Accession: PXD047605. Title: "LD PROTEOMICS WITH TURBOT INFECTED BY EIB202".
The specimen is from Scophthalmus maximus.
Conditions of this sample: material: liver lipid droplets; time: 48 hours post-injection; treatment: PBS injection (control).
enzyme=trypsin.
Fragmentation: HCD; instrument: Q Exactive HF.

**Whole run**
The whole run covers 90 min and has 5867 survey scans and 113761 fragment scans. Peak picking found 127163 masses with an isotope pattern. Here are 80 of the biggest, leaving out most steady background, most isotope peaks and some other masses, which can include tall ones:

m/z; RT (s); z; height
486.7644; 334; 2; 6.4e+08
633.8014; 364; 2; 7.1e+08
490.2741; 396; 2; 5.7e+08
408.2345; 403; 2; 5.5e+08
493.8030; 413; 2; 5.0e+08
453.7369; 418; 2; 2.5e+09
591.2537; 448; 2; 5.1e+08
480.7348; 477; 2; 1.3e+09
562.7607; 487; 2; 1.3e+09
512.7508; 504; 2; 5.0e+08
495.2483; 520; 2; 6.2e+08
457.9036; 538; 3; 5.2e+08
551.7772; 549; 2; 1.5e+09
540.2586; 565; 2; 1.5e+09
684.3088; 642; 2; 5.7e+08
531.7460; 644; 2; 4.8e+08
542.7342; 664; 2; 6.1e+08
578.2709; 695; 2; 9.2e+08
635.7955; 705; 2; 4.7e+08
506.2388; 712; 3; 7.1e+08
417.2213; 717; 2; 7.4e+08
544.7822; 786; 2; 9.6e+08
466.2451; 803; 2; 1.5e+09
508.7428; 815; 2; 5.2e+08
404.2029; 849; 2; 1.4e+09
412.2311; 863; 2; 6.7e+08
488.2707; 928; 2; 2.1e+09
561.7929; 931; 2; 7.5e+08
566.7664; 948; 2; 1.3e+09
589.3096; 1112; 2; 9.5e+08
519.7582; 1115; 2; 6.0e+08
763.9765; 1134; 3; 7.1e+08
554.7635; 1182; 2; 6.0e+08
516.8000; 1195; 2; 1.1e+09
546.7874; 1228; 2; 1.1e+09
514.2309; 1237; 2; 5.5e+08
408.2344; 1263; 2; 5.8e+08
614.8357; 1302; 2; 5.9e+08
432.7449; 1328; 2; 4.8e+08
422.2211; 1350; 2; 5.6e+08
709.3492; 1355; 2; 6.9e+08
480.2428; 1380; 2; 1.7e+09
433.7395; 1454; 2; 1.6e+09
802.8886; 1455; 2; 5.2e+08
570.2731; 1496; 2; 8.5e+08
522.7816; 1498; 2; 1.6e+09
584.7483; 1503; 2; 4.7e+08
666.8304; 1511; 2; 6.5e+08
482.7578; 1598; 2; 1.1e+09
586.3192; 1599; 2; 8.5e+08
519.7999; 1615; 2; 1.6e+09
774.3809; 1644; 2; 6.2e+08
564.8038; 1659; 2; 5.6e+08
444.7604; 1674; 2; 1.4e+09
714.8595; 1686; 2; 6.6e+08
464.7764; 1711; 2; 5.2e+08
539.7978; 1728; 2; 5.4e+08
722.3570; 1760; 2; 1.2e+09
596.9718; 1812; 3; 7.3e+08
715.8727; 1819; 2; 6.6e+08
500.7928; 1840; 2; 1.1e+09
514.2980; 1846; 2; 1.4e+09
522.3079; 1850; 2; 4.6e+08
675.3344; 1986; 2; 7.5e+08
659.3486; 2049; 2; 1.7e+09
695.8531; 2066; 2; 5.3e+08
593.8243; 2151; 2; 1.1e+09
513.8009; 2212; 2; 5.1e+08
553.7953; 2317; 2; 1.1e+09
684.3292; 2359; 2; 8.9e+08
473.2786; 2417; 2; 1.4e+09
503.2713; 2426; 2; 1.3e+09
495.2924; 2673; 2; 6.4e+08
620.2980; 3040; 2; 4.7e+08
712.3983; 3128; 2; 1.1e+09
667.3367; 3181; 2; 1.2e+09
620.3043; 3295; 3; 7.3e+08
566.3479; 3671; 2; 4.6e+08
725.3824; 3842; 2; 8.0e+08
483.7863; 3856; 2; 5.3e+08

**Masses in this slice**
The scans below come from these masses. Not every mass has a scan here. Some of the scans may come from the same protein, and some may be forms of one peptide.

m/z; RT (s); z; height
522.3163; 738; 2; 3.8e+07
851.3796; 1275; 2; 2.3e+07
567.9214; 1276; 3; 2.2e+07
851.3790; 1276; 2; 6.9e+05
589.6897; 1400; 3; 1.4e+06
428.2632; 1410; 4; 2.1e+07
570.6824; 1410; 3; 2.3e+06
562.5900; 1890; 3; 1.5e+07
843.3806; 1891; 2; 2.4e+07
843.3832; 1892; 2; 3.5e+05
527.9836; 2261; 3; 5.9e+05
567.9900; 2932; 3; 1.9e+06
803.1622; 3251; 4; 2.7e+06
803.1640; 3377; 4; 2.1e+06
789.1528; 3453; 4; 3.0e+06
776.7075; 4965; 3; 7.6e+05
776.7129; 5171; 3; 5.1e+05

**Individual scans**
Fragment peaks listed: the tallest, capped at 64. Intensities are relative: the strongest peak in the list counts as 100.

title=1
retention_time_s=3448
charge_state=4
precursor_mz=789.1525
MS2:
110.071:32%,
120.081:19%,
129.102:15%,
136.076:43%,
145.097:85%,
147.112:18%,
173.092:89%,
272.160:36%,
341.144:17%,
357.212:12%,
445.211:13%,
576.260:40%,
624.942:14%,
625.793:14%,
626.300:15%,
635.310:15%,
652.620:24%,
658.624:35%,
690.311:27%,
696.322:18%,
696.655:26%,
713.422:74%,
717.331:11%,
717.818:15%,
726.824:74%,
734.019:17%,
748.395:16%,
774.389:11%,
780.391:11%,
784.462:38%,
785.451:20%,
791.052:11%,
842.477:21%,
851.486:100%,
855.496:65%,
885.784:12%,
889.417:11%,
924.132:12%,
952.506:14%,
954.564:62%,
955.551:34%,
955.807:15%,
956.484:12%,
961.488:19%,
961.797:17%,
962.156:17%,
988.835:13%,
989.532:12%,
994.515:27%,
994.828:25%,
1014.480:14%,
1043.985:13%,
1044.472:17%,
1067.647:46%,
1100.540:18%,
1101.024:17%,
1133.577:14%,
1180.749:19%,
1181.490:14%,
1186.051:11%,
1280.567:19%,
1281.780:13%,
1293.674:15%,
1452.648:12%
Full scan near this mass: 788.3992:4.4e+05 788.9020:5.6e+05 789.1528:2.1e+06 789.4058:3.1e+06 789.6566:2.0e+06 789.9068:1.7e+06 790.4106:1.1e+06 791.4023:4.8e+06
Top hit: TAVIDHHN[Deamidated]FDVSDPGEHTLIVAAPENLLK
Probability correct: 98%
Source protein: Dolichyl-diphosphooligosaccharide--protein glycosyltransferase 48 kDa subunit (ddost, A0A2U9BYS6)
Matched peaks:
- 851.486: y16^2
- 173.092: b2
- 145.097: a2
- 713.422: y6
- 726.824: b13^2
- 855.496: y8
- 954.564: y9
- 1067.647: y10
- 576.260: b10^2
- 784.462: y7
- 272.160: b3
- 658.624: b18^3
- 110.071: immonium H
- 994.515: y27^3
- 696.655: b19^3 isotope
- 842.477: y16-18^2
- 961.488: y26^3
- 120.081: immonium F
- 1180.749: y11
- 147.112: y1
- 696.322: b19^3
- 1100.540: b20^2
- 341.144: internal-PEN
- 734.019: b20^3
- 129.102: y1-18
- 717.818: b13-18^2
- 626.300: b11^2 isotope
- 625.793: b11^2
- 624.942: b17^3
- 952.506: y18^2
- 1043.985: b19^2
- 1281.780: y12
- 445.211: b8^2
- 357.212: y6^2
- 1452.648: b13
- 774.389: b7
- 889.417: b8

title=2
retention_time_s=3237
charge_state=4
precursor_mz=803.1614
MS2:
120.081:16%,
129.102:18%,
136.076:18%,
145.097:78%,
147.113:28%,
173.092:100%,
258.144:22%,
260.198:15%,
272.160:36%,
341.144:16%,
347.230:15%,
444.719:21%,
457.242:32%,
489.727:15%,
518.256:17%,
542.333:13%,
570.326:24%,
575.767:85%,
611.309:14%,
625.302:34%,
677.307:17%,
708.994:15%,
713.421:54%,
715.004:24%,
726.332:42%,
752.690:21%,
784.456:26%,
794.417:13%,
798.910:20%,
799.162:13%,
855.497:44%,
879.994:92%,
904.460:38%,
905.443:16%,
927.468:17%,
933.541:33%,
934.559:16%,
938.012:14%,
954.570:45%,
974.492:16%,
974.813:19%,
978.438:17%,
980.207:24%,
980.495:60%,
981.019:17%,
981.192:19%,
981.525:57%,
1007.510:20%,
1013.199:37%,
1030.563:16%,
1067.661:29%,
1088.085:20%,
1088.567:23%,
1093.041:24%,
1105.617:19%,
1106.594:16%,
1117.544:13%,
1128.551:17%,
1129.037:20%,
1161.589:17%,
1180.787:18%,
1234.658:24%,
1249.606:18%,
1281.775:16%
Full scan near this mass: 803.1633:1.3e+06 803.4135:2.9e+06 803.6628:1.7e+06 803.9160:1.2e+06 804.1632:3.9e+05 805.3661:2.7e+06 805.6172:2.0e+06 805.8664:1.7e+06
Against scan 1, the neutral mass is about 56.04 Da heavier. The peaks in common include that scan's b3, y1, y6, y7, y8, y9, y10 and y12. Shifted by that mass, divided by the ion's charge: scan 1's b18^3 to 677.307, b19^3 to 715.004, b20^2 to 1128.551, b20^3 to 752.690, y27^3 to 1013.199.
Top hit: TAVIDHHNFDVSDPGEH[Carbamidomethyl]TLIVAAPENLLK
Probability correct: 60%
Alternative assignments: TAVIDHHNFDVSDPGE[Carbamidomethyl]HTLIVAAPENLLK 10%; anything else 30%
Source protein: Dolichyl-diphosphooligosaccharide--protein glycosyltransferase 48 kDa subunit (ddost, A0A2U9BYS6), if the peptide is right
Matched peaks, taking the likeliest candidate:
- 173.092: b2
- 879.994: y16^2
- 575.767: b10^2
- 145.097: a2
- 713.421: y6
- 954.570: y9
- 855.497: y8
- 726.332: b13^2
- 1013.199: y27^3
- 272.160: b3
- 625.302: b11^2
- 1067.661: y10
- 147.113: y1
- 784.456: y7
- 715.004: b19^3
- 752.690: b20^3
- 444.719: b8^2
- 1088.085: y20^2
- 798.910: prec-17^4
- 1249.606: b11
- 129.102: y1-18
- 518.256: b9^2
- 677.307: b18^3
- 1128.551: b20^2
- 981.019: y18^2
- 1161.589: y21^2
- 1281.775: y12
- 120.081: immonium F
- 1030.563: y19^2
- 341.144: internal-PEN
- 260.198: y2
- 799.162: prec-17^4 isotope

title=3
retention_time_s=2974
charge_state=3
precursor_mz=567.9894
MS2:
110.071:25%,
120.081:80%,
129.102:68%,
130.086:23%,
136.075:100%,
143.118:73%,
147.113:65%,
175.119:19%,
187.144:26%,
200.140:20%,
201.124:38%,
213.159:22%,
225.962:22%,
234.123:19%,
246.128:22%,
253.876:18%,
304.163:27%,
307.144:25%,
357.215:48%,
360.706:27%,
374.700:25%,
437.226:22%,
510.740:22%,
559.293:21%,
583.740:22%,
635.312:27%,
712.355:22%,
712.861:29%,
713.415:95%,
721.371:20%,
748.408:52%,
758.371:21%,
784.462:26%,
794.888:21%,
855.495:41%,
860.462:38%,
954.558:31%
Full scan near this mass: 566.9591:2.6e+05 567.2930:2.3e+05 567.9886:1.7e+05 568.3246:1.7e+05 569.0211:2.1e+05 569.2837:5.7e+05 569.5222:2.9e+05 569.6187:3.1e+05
Against scan 1, this peptide measures about 1451.63 Da lighter. Shared peaks include scan 1's y1, y6, y6^2, y7, y8 and y9.
Top hit: PGEHTLIVAAPENLLK
Probability correct: 90%
Source protein: Dolichyl-diphosphooligosaccharide--protein glycosyltransferase 48 kDa subunit (ddost, A0A2U9BYS6)
Matched peaks:
- 713.415: y6
- 129.102: y1-18
- 147.113: y1
- 748.408: b7
- 357.215: y6^2
- 855.495: y8
- 954.558: y9
- 635.312: b6
- 187.144: y3^2
- 784.462: y7
- 374.700: b7^2
- 110.071: immonium H
- 130.086: y1-17

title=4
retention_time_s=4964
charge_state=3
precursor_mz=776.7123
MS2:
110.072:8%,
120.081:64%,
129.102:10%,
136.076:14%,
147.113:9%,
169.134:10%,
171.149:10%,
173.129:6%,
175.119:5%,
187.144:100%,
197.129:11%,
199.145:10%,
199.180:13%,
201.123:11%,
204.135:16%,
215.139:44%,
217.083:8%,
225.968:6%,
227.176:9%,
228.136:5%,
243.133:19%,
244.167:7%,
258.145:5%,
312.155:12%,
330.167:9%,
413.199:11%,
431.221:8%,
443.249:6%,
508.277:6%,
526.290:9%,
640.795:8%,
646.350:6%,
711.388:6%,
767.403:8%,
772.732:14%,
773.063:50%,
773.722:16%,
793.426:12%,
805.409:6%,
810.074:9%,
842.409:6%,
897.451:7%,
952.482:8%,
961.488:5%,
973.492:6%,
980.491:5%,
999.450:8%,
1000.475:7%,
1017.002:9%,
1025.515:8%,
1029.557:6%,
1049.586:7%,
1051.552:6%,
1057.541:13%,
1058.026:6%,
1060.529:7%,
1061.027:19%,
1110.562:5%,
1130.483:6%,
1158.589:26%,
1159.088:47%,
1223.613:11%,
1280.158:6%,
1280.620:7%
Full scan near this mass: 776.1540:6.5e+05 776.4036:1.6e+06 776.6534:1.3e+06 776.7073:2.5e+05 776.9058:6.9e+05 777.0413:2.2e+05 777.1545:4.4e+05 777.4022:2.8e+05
Top hit: VVFSGSLDFFSDSFFNSAVQK
Probability correct: 90%
Source protein: Dolichyl-diphosphooligosaccharide--protein glycosyltransferase 48 kDa subunit (ddost, A0A2U9BYS6)
Matched peaks:
- 120.081: immonium F
- 793.426: y7
- 129.102: y1-18
- 171.149: a2
- 199.145: b2
- 147.113: y1
- 952.482: b9
- 805.409: b8
- 646.350: y6
- 258.145: y2-17

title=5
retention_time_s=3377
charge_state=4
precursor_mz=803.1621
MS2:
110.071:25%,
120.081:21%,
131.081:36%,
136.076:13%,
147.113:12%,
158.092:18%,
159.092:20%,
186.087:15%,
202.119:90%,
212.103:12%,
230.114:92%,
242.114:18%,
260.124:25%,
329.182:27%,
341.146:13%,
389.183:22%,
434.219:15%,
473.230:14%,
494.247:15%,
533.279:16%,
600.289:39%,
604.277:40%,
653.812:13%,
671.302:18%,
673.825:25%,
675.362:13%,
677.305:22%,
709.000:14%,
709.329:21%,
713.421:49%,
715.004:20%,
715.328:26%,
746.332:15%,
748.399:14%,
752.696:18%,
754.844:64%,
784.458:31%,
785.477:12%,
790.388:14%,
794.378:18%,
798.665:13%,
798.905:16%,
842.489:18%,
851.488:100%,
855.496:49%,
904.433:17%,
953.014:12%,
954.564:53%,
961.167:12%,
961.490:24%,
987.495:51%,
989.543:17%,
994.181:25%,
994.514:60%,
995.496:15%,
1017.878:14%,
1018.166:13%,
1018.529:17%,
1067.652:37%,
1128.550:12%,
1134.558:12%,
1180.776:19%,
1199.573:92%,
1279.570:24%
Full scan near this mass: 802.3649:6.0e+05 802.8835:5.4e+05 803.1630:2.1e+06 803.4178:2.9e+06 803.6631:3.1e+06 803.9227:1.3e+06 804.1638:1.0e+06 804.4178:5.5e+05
Top hit: [Carbamidomethyl]-TAVIDHHNFDVSDPGEHTLIVAAPENLLK
Probability correct: 30%
Alternative assignments: anything else 70%
Source protein: Dolichyl-diphosphooligosaccharide--protein glycosyltransferase 48 kDa subunit (ddost, A0A2U9BYS6), if the peptide is right
Matched peaks:
- 851.488: y16^2
- 230.114: b2
- 202.119: a2
- 754.844: b13^2
- 994.514: y27^3 isotope
- 954.564: y9
- 713.421: y6
- 855.496: y8
- 604.277: b10^2
- 1067.652: y10
- 131.081: a1
- 784.458: y7
- 329.182: b3
- 110.071: immonium H
- 994.181: y27^3
- 677.305: b18^3
- 120.081: immonium F
- 715.004: b19^3
- 752.696: b20^3
- 798.905: prec-17^4
- 746.332: b13-17^2
- 473.230: b8^2
- 798.665: prec-18^4
- 653.812: b11^2
- 341.146: internal-PEN
- 147.113: y1
- 961.167: y26^3
- 1128.550: b20^2
- 212.103: b2-18

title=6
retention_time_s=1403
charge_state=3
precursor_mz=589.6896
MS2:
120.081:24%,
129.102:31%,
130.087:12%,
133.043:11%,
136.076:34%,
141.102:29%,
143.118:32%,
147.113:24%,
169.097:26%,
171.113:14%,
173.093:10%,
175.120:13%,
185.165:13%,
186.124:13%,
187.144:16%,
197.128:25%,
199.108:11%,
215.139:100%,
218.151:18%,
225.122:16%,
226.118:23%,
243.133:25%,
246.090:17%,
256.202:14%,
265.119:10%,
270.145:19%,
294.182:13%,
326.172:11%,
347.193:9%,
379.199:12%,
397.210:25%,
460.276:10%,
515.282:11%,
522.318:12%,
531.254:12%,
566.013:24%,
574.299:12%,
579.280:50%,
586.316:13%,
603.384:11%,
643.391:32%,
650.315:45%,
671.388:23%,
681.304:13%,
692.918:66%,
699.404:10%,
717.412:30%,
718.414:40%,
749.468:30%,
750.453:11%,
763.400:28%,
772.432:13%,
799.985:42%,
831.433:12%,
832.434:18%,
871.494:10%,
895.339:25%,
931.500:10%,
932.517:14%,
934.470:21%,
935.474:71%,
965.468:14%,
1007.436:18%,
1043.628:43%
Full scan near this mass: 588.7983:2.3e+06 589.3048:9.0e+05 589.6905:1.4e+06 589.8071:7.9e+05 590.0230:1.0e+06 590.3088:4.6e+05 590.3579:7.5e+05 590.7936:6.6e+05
Top hit: APTIVGK[Carbamidomethyl]PTNKPVLFK
Probability correct: 75%
Alternative assignments: anything else 25%
Source protein: Dolichyl-diphosphooligosaccharide--protein glycosyltransferase 48 kDa subunit (ddost, A0A2U9BYS6), if the peptide is right
Matched peaks:
- 692.918: y12^2
- 1043.628: y9
- 799.985: y14^2
- 643.391: y11^2
- 129.102: y1-18
- 749.468: y13^2
- 141.102: a2
- 169.097: b2
- 147.113: y1
- 120.081: immonium F
- 566.013: y15^3
- 270.145: b3
- 294.182: y2
- 522.318: y9^2
- 130.087: y1-17
- 603.384: y5

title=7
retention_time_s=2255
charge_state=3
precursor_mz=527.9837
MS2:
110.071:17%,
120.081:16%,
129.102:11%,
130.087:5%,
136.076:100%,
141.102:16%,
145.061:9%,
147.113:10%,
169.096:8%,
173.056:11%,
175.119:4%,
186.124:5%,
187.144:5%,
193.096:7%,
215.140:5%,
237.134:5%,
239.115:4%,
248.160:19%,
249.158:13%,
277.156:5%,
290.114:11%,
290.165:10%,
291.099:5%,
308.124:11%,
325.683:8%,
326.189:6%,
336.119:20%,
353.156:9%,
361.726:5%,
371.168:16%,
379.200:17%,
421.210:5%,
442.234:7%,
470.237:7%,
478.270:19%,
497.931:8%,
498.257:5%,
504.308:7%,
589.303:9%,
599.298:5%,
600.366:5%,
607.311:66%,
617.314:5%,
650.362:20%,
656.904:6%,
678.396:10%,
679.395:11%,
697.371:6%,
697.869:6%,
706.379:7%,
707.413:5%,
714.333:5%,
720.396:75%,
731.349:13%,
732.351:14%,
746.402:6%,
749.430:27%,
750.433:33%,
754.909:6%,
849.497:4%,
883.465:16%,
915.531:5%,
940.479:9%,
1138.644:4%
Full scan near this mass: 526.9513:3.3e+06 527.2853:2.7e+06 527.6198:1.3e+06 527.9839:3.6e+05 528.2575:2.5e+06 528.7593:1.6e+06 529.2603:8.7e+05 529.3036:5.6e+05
Top hit: APTIVGKPTNKPVLF
Probability correct: 55%
Alternative assignments: anything else 45%
Source protein: Dolichyl-diphosphooligosaccharide--protein glycosyltransferase 48 kDa subunit (ddost, A0A2U9BYS6), if the peptide is right
Matched peaks:
- 120.081: immonium F
- 141.102: a2
- 169.096: b2
- 504.308: y14^3
- 656.904: y12^2
- 915.531: y8
- 707.413: y13^2
- 600.366: y11^2

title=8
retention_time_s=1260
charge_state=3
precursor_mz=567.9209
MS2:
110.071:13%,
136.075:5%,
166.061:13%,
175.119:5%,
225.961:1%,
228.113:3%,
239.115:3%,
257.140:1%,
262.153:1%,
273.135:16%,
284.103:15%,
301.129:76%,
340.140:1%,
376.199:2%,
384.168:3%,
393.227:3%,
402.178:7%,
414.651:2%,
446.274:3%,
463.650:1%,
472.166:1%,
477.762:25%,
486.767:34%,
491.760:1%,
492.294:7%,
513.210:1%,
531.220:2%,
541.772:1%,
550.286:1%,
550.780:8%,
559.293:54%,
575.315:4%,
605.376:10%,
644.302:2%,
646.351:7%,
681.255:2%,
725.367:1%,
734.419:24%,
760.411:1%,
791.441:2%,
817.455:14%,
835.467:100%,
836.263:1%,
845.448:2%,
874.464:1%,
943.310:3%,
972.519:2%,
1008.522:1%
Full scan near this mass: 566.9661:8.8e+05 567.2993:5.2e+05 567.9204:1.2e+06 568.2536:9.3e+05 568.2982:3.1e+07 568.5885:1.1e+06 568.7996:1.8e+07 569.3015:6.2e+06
Top hit: HEQN[Deamidated]GNM[Oxidation]DLAEALSR
Probability correct: 75%
Alternative assignments: HEQNGN[Deamidated]M[Oxidation]DLAEALSR 15%
Source protein: Dolichyl-diphosphooligosaccharide--protein glycosyltransferase 48 kDa subunit (ddost, A0A2U9BYS6)
Matched peaks, taking the likeliest candidate:
- 110.071: immonium H
- 646.351: y6
- 175.119: y1
- 575.315: y5
- 943.310: b8
- 239.115: a2
- 446.274: y4
- 414.651: b7^2
- 681.255: b6
- 874.464: y8
- 472.166: b8^2
- 463.650: b8-17^2
- 262.153: y2

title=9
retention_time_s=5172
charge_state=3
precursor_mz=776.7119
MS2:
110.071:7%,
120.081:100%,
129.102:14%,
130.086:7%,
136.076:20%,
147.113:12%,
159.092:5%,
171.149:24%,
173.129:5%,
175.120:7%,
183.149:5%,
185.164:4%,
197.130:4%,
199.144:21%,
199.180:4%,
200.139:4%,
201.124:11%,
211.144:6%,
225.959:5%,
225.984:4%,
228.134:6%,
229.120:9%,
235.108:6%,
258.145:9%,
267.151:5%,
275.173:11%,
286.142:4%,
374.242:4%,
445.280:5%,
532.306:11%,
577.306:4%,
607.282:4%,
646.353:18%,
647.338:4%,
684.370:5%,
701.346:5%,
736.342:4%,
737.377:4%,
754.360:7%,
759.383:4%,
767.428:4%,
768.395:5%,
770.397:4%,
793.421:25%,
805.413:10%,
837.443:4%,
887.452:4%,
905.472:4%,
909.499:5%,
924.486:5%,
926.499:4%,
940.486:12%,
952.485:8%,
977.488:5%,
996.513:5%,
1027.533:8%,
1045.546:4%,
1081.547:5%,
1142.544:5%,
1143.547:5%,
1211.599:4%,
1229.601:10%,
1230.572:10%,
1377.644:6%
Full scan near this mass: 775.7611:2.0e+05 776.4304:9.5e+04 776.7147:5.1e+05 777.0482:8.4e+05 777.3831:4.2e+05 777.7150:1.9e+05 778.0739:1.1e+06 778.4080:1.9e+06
Same precursor as scan 4, but 3 min later. Shared peaks include scan 4's b2, b8, b9, y1, y6 and y7.
Top hit: VVFSGSLDFFSDSFFNSAVQK
Probability correct: 99%
Source protein: Dolichyl-diphosphooligosaccharide--protein glycosyltransferase 48 kDa subunit (ddost, A0A2U9BYS6)
Matched peaks:
- 120.081: immonium F
- 793.421: y7
- 171.149: a2
- 199.144: b2
- 646.353: y6
- 129.102: y1-18
- 940.486: y8
- 147.113: y1
- 275.173: y2
- 532.306: y5
- 201.124: internal-SL
- 1229.601: y11
- 805.413: b8
- 258.145: y2-17
- 229.120: internal-LD
- 1027.533: y9
- 952.485: b9
- 130.086: y1-17
- 235.108: internal-FS
- 228.134: internal-VQ
- 173.129: internal-SL-28
- 1143.547: y10 isotope
- 1142.544: y10
- 1081.547: b10-18
- 445.280: y4
- 924.486: a9
- 374.242: y3
- 1211.599: y11-18
- 200.139: internal-VQ-28
- 577.306: b6

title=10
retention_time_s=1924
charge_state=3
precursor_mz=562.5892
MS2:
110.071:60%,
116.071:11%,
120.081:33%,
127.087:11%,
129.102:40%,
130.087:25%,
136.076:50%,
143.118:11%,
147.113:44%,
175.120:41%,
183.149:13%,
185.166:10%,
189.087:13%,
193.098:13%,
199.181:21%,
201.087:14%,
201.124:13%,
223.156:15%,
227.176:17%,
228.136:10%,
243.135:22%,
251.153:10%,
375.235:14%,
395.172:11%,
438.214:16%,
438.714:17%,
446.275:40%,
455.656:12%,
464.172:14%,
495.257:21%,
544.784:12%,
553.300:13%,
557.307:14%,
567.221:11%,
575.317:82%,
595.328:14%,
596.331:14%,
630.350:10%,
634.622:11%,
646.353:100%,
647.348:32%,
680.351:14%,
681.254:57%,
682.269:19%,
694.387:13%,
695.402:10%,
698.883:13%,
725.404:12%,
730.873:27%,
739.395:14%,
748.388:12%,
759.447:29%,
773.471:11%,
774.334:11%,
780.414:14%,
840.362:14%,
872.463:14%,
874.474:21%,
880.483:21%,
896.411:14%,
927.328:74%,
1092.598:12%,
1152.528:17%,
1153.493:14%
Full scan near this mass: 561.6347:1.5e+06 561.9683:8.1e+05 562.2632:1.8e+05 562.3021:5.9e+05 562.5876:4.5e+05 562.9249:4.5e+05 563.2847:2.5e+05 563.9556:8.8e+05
Top hit: HEQN[Deamidated]GNMDLAEALSR
Probability correct: 95%
Source protein: Dolichyl-diphosphooligosaccharide--protein glycosyltransferase 48 kDa subunit (ddost, A0A2U9BYS6)
Matched peaks:
- 646.353: y6
- 575.317: y5
- 927.328: b8
- 110.071: immonium H
- 681.254: b6
- 175.120: y1
- 446.275: y4
- 759.447: y7
- 874.474: y8
- 464.172: b8^2
- 375.235: y3
- 201.087: internal-AE
- 557.307: y5-18
- 201.124: internal-LS
- 455.656: b8-17^2
- 567.221: b5
- 395.172: b3

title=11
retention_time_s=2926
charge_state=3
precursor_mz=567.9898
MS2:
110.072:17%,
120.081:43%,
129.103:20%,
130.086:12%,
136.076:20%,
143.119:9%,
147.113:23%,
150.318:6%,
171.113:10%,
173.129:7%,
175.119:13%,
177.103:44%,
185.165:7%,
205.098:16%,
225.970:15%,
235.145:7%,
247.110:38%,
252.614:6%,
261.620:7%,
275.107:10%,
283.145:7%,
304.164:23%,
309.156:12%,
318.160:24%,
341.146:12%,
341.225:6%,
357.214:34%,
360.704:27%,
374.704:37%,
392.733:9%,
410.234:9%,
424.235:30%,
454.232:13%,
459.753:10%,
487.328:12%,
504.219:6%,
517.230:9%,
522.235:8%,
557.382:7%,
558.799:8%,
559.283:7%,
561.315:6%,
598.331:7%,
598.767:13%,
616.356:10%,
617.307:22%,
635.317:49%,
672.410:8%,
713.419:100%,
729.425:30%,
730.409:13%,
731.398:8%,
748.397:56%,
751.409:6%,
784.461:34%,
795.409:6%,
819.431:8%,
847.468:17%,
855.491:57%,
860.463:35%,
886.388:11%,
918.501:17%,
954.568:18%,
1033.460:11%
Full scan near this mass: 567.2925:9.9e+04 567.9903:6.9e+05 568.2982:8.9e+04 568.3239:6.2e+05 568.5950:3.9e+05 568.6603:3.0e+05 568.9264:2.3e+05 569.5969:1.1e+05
The same precursor as scan 3. The peaks in common include scan 3's b7, b7^2, y1, y6, y6^2, y7, y8 and y9.
Top hit: PGEHTLIVAAPENLLK
Probability correct: 99%
Source protein: Dolichyl-diphosphooligosaccharide--protein glycosyltransferase 48 kDa subunit (ddost, A0A2U9BYS6)
Matched peaks:
- 713.419: y6
- 855.491: y8
- 748.397: b7
- 635.317: b6
- 374.704: b7^2
- 784.461: y7
- 357.214: y6^2
- 424.235: b8^2
- 318.160: b6^2
- 147.113: y1
- 617.307: b6-18
- 129.103: y1-18
- 954.568: y9
- 110.072: immonium H
- 847.468: b8
- 918.501: b9
- 454.232: internal-PENL
- 130.086: y1-17
- 309.156: b6-18^2
- 487.328: y4
- 341.146: internal-PEN
- 616.356: y5
- 171.113: internal-VA
- 459.753: b9^2
- 143.119: internal-VA-28
- 392.733: y7^2
- 522.235: b5
- 261.620: b5^2
- 252.614: b5-18^2
- 504.219: b5-18

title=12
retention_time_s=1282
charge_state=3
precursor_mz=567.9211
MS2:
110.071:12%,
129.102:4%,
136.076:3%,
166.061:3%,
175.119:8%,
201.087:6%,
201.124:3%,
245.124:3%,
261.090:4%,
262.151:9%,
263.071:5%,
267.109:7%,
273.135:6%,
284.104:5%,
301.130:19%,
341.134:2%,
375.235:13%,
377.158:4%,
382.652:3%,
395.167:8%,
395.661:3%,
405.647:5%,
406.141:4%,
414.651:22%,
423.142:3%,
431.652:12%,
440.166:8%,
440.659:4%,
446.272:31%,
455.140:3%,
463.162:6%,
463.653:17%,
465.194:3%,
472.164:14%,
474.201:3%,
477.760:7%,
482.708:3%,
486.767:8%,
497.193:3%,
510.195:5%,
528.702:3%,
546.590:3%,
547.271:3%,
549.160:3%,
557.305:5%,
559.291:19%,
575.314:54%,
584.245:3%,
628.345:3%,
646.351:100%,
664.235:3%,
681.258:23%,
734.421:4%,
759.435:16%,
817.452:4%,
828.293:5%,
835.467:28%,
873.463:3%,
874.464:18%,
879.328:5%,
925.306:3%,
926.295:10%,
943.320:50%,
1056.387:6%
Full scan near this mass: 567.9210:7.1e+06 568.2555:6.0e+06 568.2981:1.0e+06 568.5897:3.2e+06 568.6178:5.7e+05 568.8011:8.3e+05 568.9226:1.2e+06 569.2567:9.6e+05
Relative to scan 10, the neutral mass is about 16.00 Da heavier. Shared peaks include that scan's b6, y1, y3, y4, y5, y6, y7 and y8. Shifted by that mass, divided by the ion's charge: scan 10's b8 to 943.320, b8^2 to 472.164.
Top hit: HEQN[Deamidated]GNM[Oxidation]DLAEALSR
Probability correct: 98%
Source protein: Dolichyl-diphosphooligosaccharide--protein glycosyltransferase 48 kDa subunit (ddost, A0A2U9BYS6)
Matched peaks:
- 646.351: y6
- 575.314: y5
- 943.320: b8
- 446.272: y4
- 681.258: b6
- 414.651: b7^2
- 874.464: y8
- 463.653: b8-17^2
- 759.435: y7
- 472.164: b8^2
- 375.235: y3
- 110.071: immonium H
- 926.295: b8-17
- 262.151: y2
- 175.119: y1
- 395.167: b3
- 267.109: b2
- 201.087: internal-AE
- 463.162: b8-18^2
- 510.195: b4
- 263.071: internal-M[Oxidation]D
- 557.305: y5-18
- 405.647: b7-18^2
- 828.293: b7
- 879.328: b8-64
- 377.158: b3-18
- 406.141: b7-17^2
- 245.124: y2-17
- 546.590: prec-64^3
- 201.124: internal-LS
- 528.702: b9^2
- 664.235: b6-17
- 628.345: y6-18
- 925.306: b8-18
- 341.134: b6^2

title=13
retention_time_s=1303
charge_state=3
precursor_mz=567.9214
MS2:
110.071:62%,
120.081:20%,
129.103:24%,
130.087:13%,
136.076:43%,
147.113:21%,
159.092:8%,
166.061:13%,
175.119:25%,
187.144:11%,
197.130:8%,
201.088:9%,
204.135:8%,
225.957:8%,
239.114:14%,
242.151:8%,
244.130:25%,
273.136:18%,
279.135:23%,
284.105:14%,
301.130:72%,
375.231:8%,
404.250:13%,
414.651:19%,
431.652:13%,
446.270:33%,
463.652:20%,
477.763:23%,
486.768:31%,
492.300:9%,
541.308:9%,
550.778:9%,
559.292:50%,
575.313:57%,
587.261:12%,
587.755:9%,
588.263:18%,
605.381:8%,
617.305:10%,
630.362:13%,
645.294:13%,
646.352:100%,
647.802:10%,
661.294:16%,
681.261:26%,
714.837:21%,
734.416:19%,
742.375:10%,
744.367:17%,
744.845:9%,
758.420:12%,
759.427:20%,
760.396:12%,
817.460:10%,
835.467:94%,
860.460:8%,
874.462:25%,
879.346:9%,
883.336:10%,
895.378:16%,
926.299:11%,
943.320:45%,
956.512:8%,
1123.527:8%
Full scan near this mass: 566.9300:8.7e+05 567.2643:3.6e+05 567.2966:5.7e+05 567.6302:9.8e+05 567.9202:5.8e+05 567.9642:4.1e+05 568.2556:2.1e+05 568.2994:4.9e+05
Same precursor as scan 12 and at about the same time. Recurring here: scan 12's b8, y1, y3, y4, y5, y6, y7 and y8.
Top hit: HEQN[Deamidated]GNM[Oxidation]DLAEALSR
Probability correct: 85%
Alternative assignments: HEQNGN[Deamidated]M[Oxidation]DLAEALSR 15%
Source protein: Dolichyl-diphosphooligosaccharide--protein glycosyltransferase 48 kDa subunit (ddost, A0A2U9BYS6)
Matched peaks, taking the likeliest candidate:
- 646.352: y6
- 110.071: immonium H
- 575.313: y5
- 943.320: b8
- 446.270: y4
- 681.261: b6
- 175.119: y1
- 874.462: y8
- 759.427: y7
- 463.652: b8-17^2
- 414.651: b7^2
- 239.114: a2
- 645.294: y12-18^2
- 926.299: b8-17
- 375.231: y3

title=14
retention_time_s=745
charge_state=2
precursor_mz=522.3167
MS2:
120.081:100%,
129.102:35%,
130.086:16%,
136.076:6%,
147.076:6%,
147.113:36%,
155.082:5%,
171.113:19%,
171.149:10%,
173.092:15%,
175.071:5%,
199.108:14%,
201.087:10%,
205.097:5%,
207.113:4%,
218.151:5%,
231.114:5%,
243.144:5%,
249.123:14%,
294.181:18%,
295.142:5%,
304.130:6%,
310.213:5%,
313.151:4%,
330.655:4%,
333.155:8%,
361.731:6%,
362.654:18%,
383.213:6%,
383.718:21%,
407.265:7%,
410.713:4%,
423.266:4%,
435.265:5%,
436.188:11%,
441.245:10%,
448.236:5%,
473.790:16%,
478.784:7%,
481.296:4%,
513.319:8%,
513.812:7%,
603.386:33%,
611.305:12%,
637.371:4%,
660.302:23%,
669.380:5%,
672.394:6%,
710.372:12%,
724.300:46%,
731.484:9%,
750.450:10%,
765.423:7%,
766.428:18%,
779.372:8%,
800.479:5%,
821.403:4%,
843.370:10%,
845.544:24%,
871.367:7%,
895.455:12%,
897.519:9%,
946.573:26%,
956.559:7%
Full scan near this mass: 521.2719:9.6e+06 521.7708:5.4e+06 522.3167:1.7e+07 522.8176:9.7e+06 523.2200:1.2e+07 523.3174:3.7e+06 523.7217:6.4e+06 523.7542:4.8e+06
Top hit: PTNKPVLFK
Probability correct: 99%
Source protein: Dolichyl-diphosphooligosaccharide--protein glycosyltransferase 48 kDa subunit (ddost, A0A2U9BYS6)
Matched peaks:
- 120.081: immonium F
- 147.113: y1
- 129.102: y1-18
- 603.386: y5
- 946.573: y8
- 171.113: a2
- 294.181: y2
- 473.790: y8^2
- 130.086: y1-17
- 199.108: b2
- 441.245: b4
- 750.450: b7
- 897.519: b8
- 731.484: y6
- 407.265: y3
- 243.144: internal-NK
- 295.142: b3-18
- 310.213: internal-PVL
- 313.151: b3
- 423.266: y7^2
- 637.371: b6

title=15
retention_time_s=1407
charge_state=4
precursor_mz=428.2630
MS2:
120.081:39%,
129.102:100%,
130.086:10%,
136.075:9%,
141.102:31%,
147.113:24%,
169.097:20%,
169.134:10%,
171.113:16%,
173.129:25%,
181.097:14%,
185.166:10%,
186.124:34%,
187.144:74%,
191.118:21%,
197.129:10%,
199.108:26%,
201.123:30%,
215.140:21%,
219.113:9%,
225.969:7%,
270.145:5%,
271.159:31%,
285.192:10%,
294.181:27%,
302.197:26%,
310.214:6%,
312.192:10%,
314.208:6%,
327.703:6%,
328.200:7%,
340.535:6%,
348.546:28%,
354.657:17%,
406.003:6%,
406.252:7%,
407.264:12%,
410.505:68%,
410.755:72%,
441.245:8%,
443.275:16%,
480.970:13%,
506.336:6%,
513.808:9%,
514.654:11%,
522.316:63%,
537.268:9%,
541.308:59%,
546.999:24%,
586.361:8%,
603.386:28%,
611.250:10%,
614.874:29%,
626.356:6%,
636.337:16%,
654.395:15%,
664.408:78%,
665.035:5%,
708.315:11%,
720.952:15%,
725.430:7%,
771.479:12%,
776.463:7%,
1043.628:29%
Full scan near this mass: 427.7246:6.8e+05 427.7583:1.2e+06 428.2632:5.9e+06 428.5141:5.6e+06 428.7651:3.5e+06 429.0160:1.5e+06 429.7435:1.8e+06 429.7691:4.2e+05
Relative to scan 14, the neutral mass is about 666.40 Da heavier. The peaks in common include that scan's y1, y2, y3 and y5.
Top hit: APTIVGKPTNKPVLFK
Probability correct: 99%
Source protein: Dolichyl-diphosphooligosaccharide--protein glycosyltransferase 48 kDa subunit (ddost, A0A2U9BYS6)
Matched peaks:
- 129.102: y1-18
- 664.408: y12^2
- 187.144: internal-TI-28
- 410.755: y15^4 isotope
- 410.505: y15^4
- 522.316: y9^2
- 120.081: immonium F
- 186.124: internal-GK
- 141.102: a2
- 614.874: y11^2
- 1043.628: y9
- 603.386: y5
- 348.546: y9^3
- 294.181: y2
- 302.197: y5^2
- 199.108: internal-PT
- 546.999: y15^3
- 147.113: y1
- 215.140: internal-TI
- 169.097: b2
- 171.113: internal-PT-28
- 443.275: y12^3
- 720.952: y13^2
- 181.097: internal-PT-18
- 480.970: y13^3
- 771.479: y14^2
- 407.264: y3
- 514.654: y14^3
- 130.086: y1-17
- 197.129: internal-PV
- 169.134: internal-PV-28
- 285.192: internal-VGK
- 312.192: internal-PTI
- 513.808: y9-17^2
- 441.245: internal-KPTN
- 586.361: y10^2
- 506.336: y4
- 314.208: internal-TIV
- 310.214: internal-PVL
- 270.145: b3

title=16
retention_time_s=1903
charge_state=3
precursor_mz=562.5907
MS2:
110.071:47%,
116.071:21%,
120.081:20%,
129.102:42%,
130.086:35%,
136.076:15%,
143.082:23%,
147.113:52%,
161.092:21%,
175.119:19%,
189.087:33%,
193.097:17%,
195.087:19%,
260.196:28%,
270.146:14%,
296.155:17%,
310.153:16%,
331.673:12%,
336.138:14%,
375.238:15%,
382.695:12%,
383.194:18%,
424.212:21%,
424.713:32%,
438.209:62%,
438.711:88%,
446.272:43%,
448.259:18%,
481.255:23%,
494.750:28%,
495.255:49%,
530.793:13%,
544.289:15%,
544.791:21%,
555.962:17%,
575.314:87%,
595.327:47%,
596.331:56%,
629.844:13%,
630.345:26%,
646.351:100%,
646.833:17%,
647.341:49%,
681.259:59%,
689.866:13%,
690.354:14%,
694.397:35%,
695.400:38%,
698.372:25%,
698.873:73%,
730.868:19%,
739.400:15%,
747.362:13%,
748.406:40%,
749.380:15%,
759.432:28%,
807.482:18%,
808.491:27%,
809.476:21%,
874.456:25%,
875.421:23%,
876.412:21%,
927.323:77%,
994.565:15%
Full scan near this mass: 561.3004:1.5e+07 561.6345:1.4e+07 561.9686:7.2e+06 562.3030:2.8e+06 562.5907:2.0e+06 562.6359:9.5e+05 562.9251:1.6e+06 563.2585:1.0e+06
The same precursor as scan 10 and at about the same time. The peaks in common include that scan's b8, y1, y3, y4, y5, y6, y7 and y8.
Top hit: HEQN[Deamidated]GNMDLAEALSR
Probability correct: 70%
Alternative assignments: HEQNGN[Deamidated]MDLAEALSR 25%
Source protein: Dolichyl-diphosphooligosaccharide--protein glycosyltransferase 48 kDa subunit (ddost, A0A2U9BYS6)
Matched peaks, taking the likeliest candidate:
- 646.351: y6
- 575.314: y5
- 927.323: b8
- 681.259: b6
- 110.071: immonium H
- 446.272: y4
- 759.432: y7
- 874.456: y8
- 175.119: y1
- 375.238: y3

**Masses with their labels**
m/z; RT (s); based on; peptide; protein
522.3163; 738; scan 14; PTNKPVLFK; ddost
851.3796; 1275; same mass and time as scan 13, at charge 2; HEQN[Deamidated]GNM[Oxidation]DLAEALSR (site uncertain); ddost
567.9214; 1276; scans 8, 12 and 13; HEQN[Deamidated]GNM[Oxidation]DLAEALSR; ddost
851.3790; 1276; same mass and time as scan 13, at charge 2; HEQN[Deamidated]GNM[Oxidation]DLAEALSR (site uncertain); ddost
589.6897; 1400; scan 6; APTIVGK[Carbamidomethyl]PTNKPVLFK (uncertain); ddost, if the peptide is right
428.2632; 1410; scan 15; APTIVGKPTNKPVLFK; ddost
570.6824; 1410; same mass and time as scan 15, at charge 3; APTIVGKPTNKPVLFK; ddost
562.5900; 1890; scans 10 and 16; HEQN[Deamidated]GNMDLAEALSR; ddost
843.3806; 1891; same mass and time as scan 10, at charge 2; HEQN[Deamidated]GNMDLAEALSR; ddost
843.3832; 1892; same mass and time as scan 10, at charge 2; HEQN[Deamidated]GNMDLAEALSR; ddost
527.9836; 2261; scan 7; APTIVGKPTNKPVLF (uncertain); ddost, if the peptide is right
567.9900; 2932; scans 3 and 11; PGEHTLIVAAPENLLK; ddost
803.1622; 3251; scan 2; TAVIDHHNFDVSDPGEH[Carbamidomethyl]TLIVAAPENLLK (uncertain); ddost, if the peptide is right
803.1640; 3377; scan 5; [Carbamidomethyl]-TAVIDHHNFDVSDPGEHTLIVAAPENLLK (only a guess); ddost, if the peptide is right
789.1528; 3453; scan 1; TAVIDHHN[Deamidated]FDVSDPGEHTLIVAAPENLLK; ddost
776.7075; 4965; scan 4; VVFSGSLDFFSDSFFNSAVQK; ddost
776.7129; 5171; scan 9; VVFSGSLDFFSDSFFNSAVQK; ddost

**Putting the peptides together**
- Scans 1, 3, 4, 8, 9, 10, 11, 12, 13, 14, 15 and 16: 6 peptides of Dolichyl-diphosphooligosaccharide--protein glycosyltransferase 48 kDa subunit (ddost, A0A2U9BYS6). These scans cover residues 164-208, 265-285 and 293-307 of its 466 residues. Scans 2, 5, 6 and 7 may belong here too.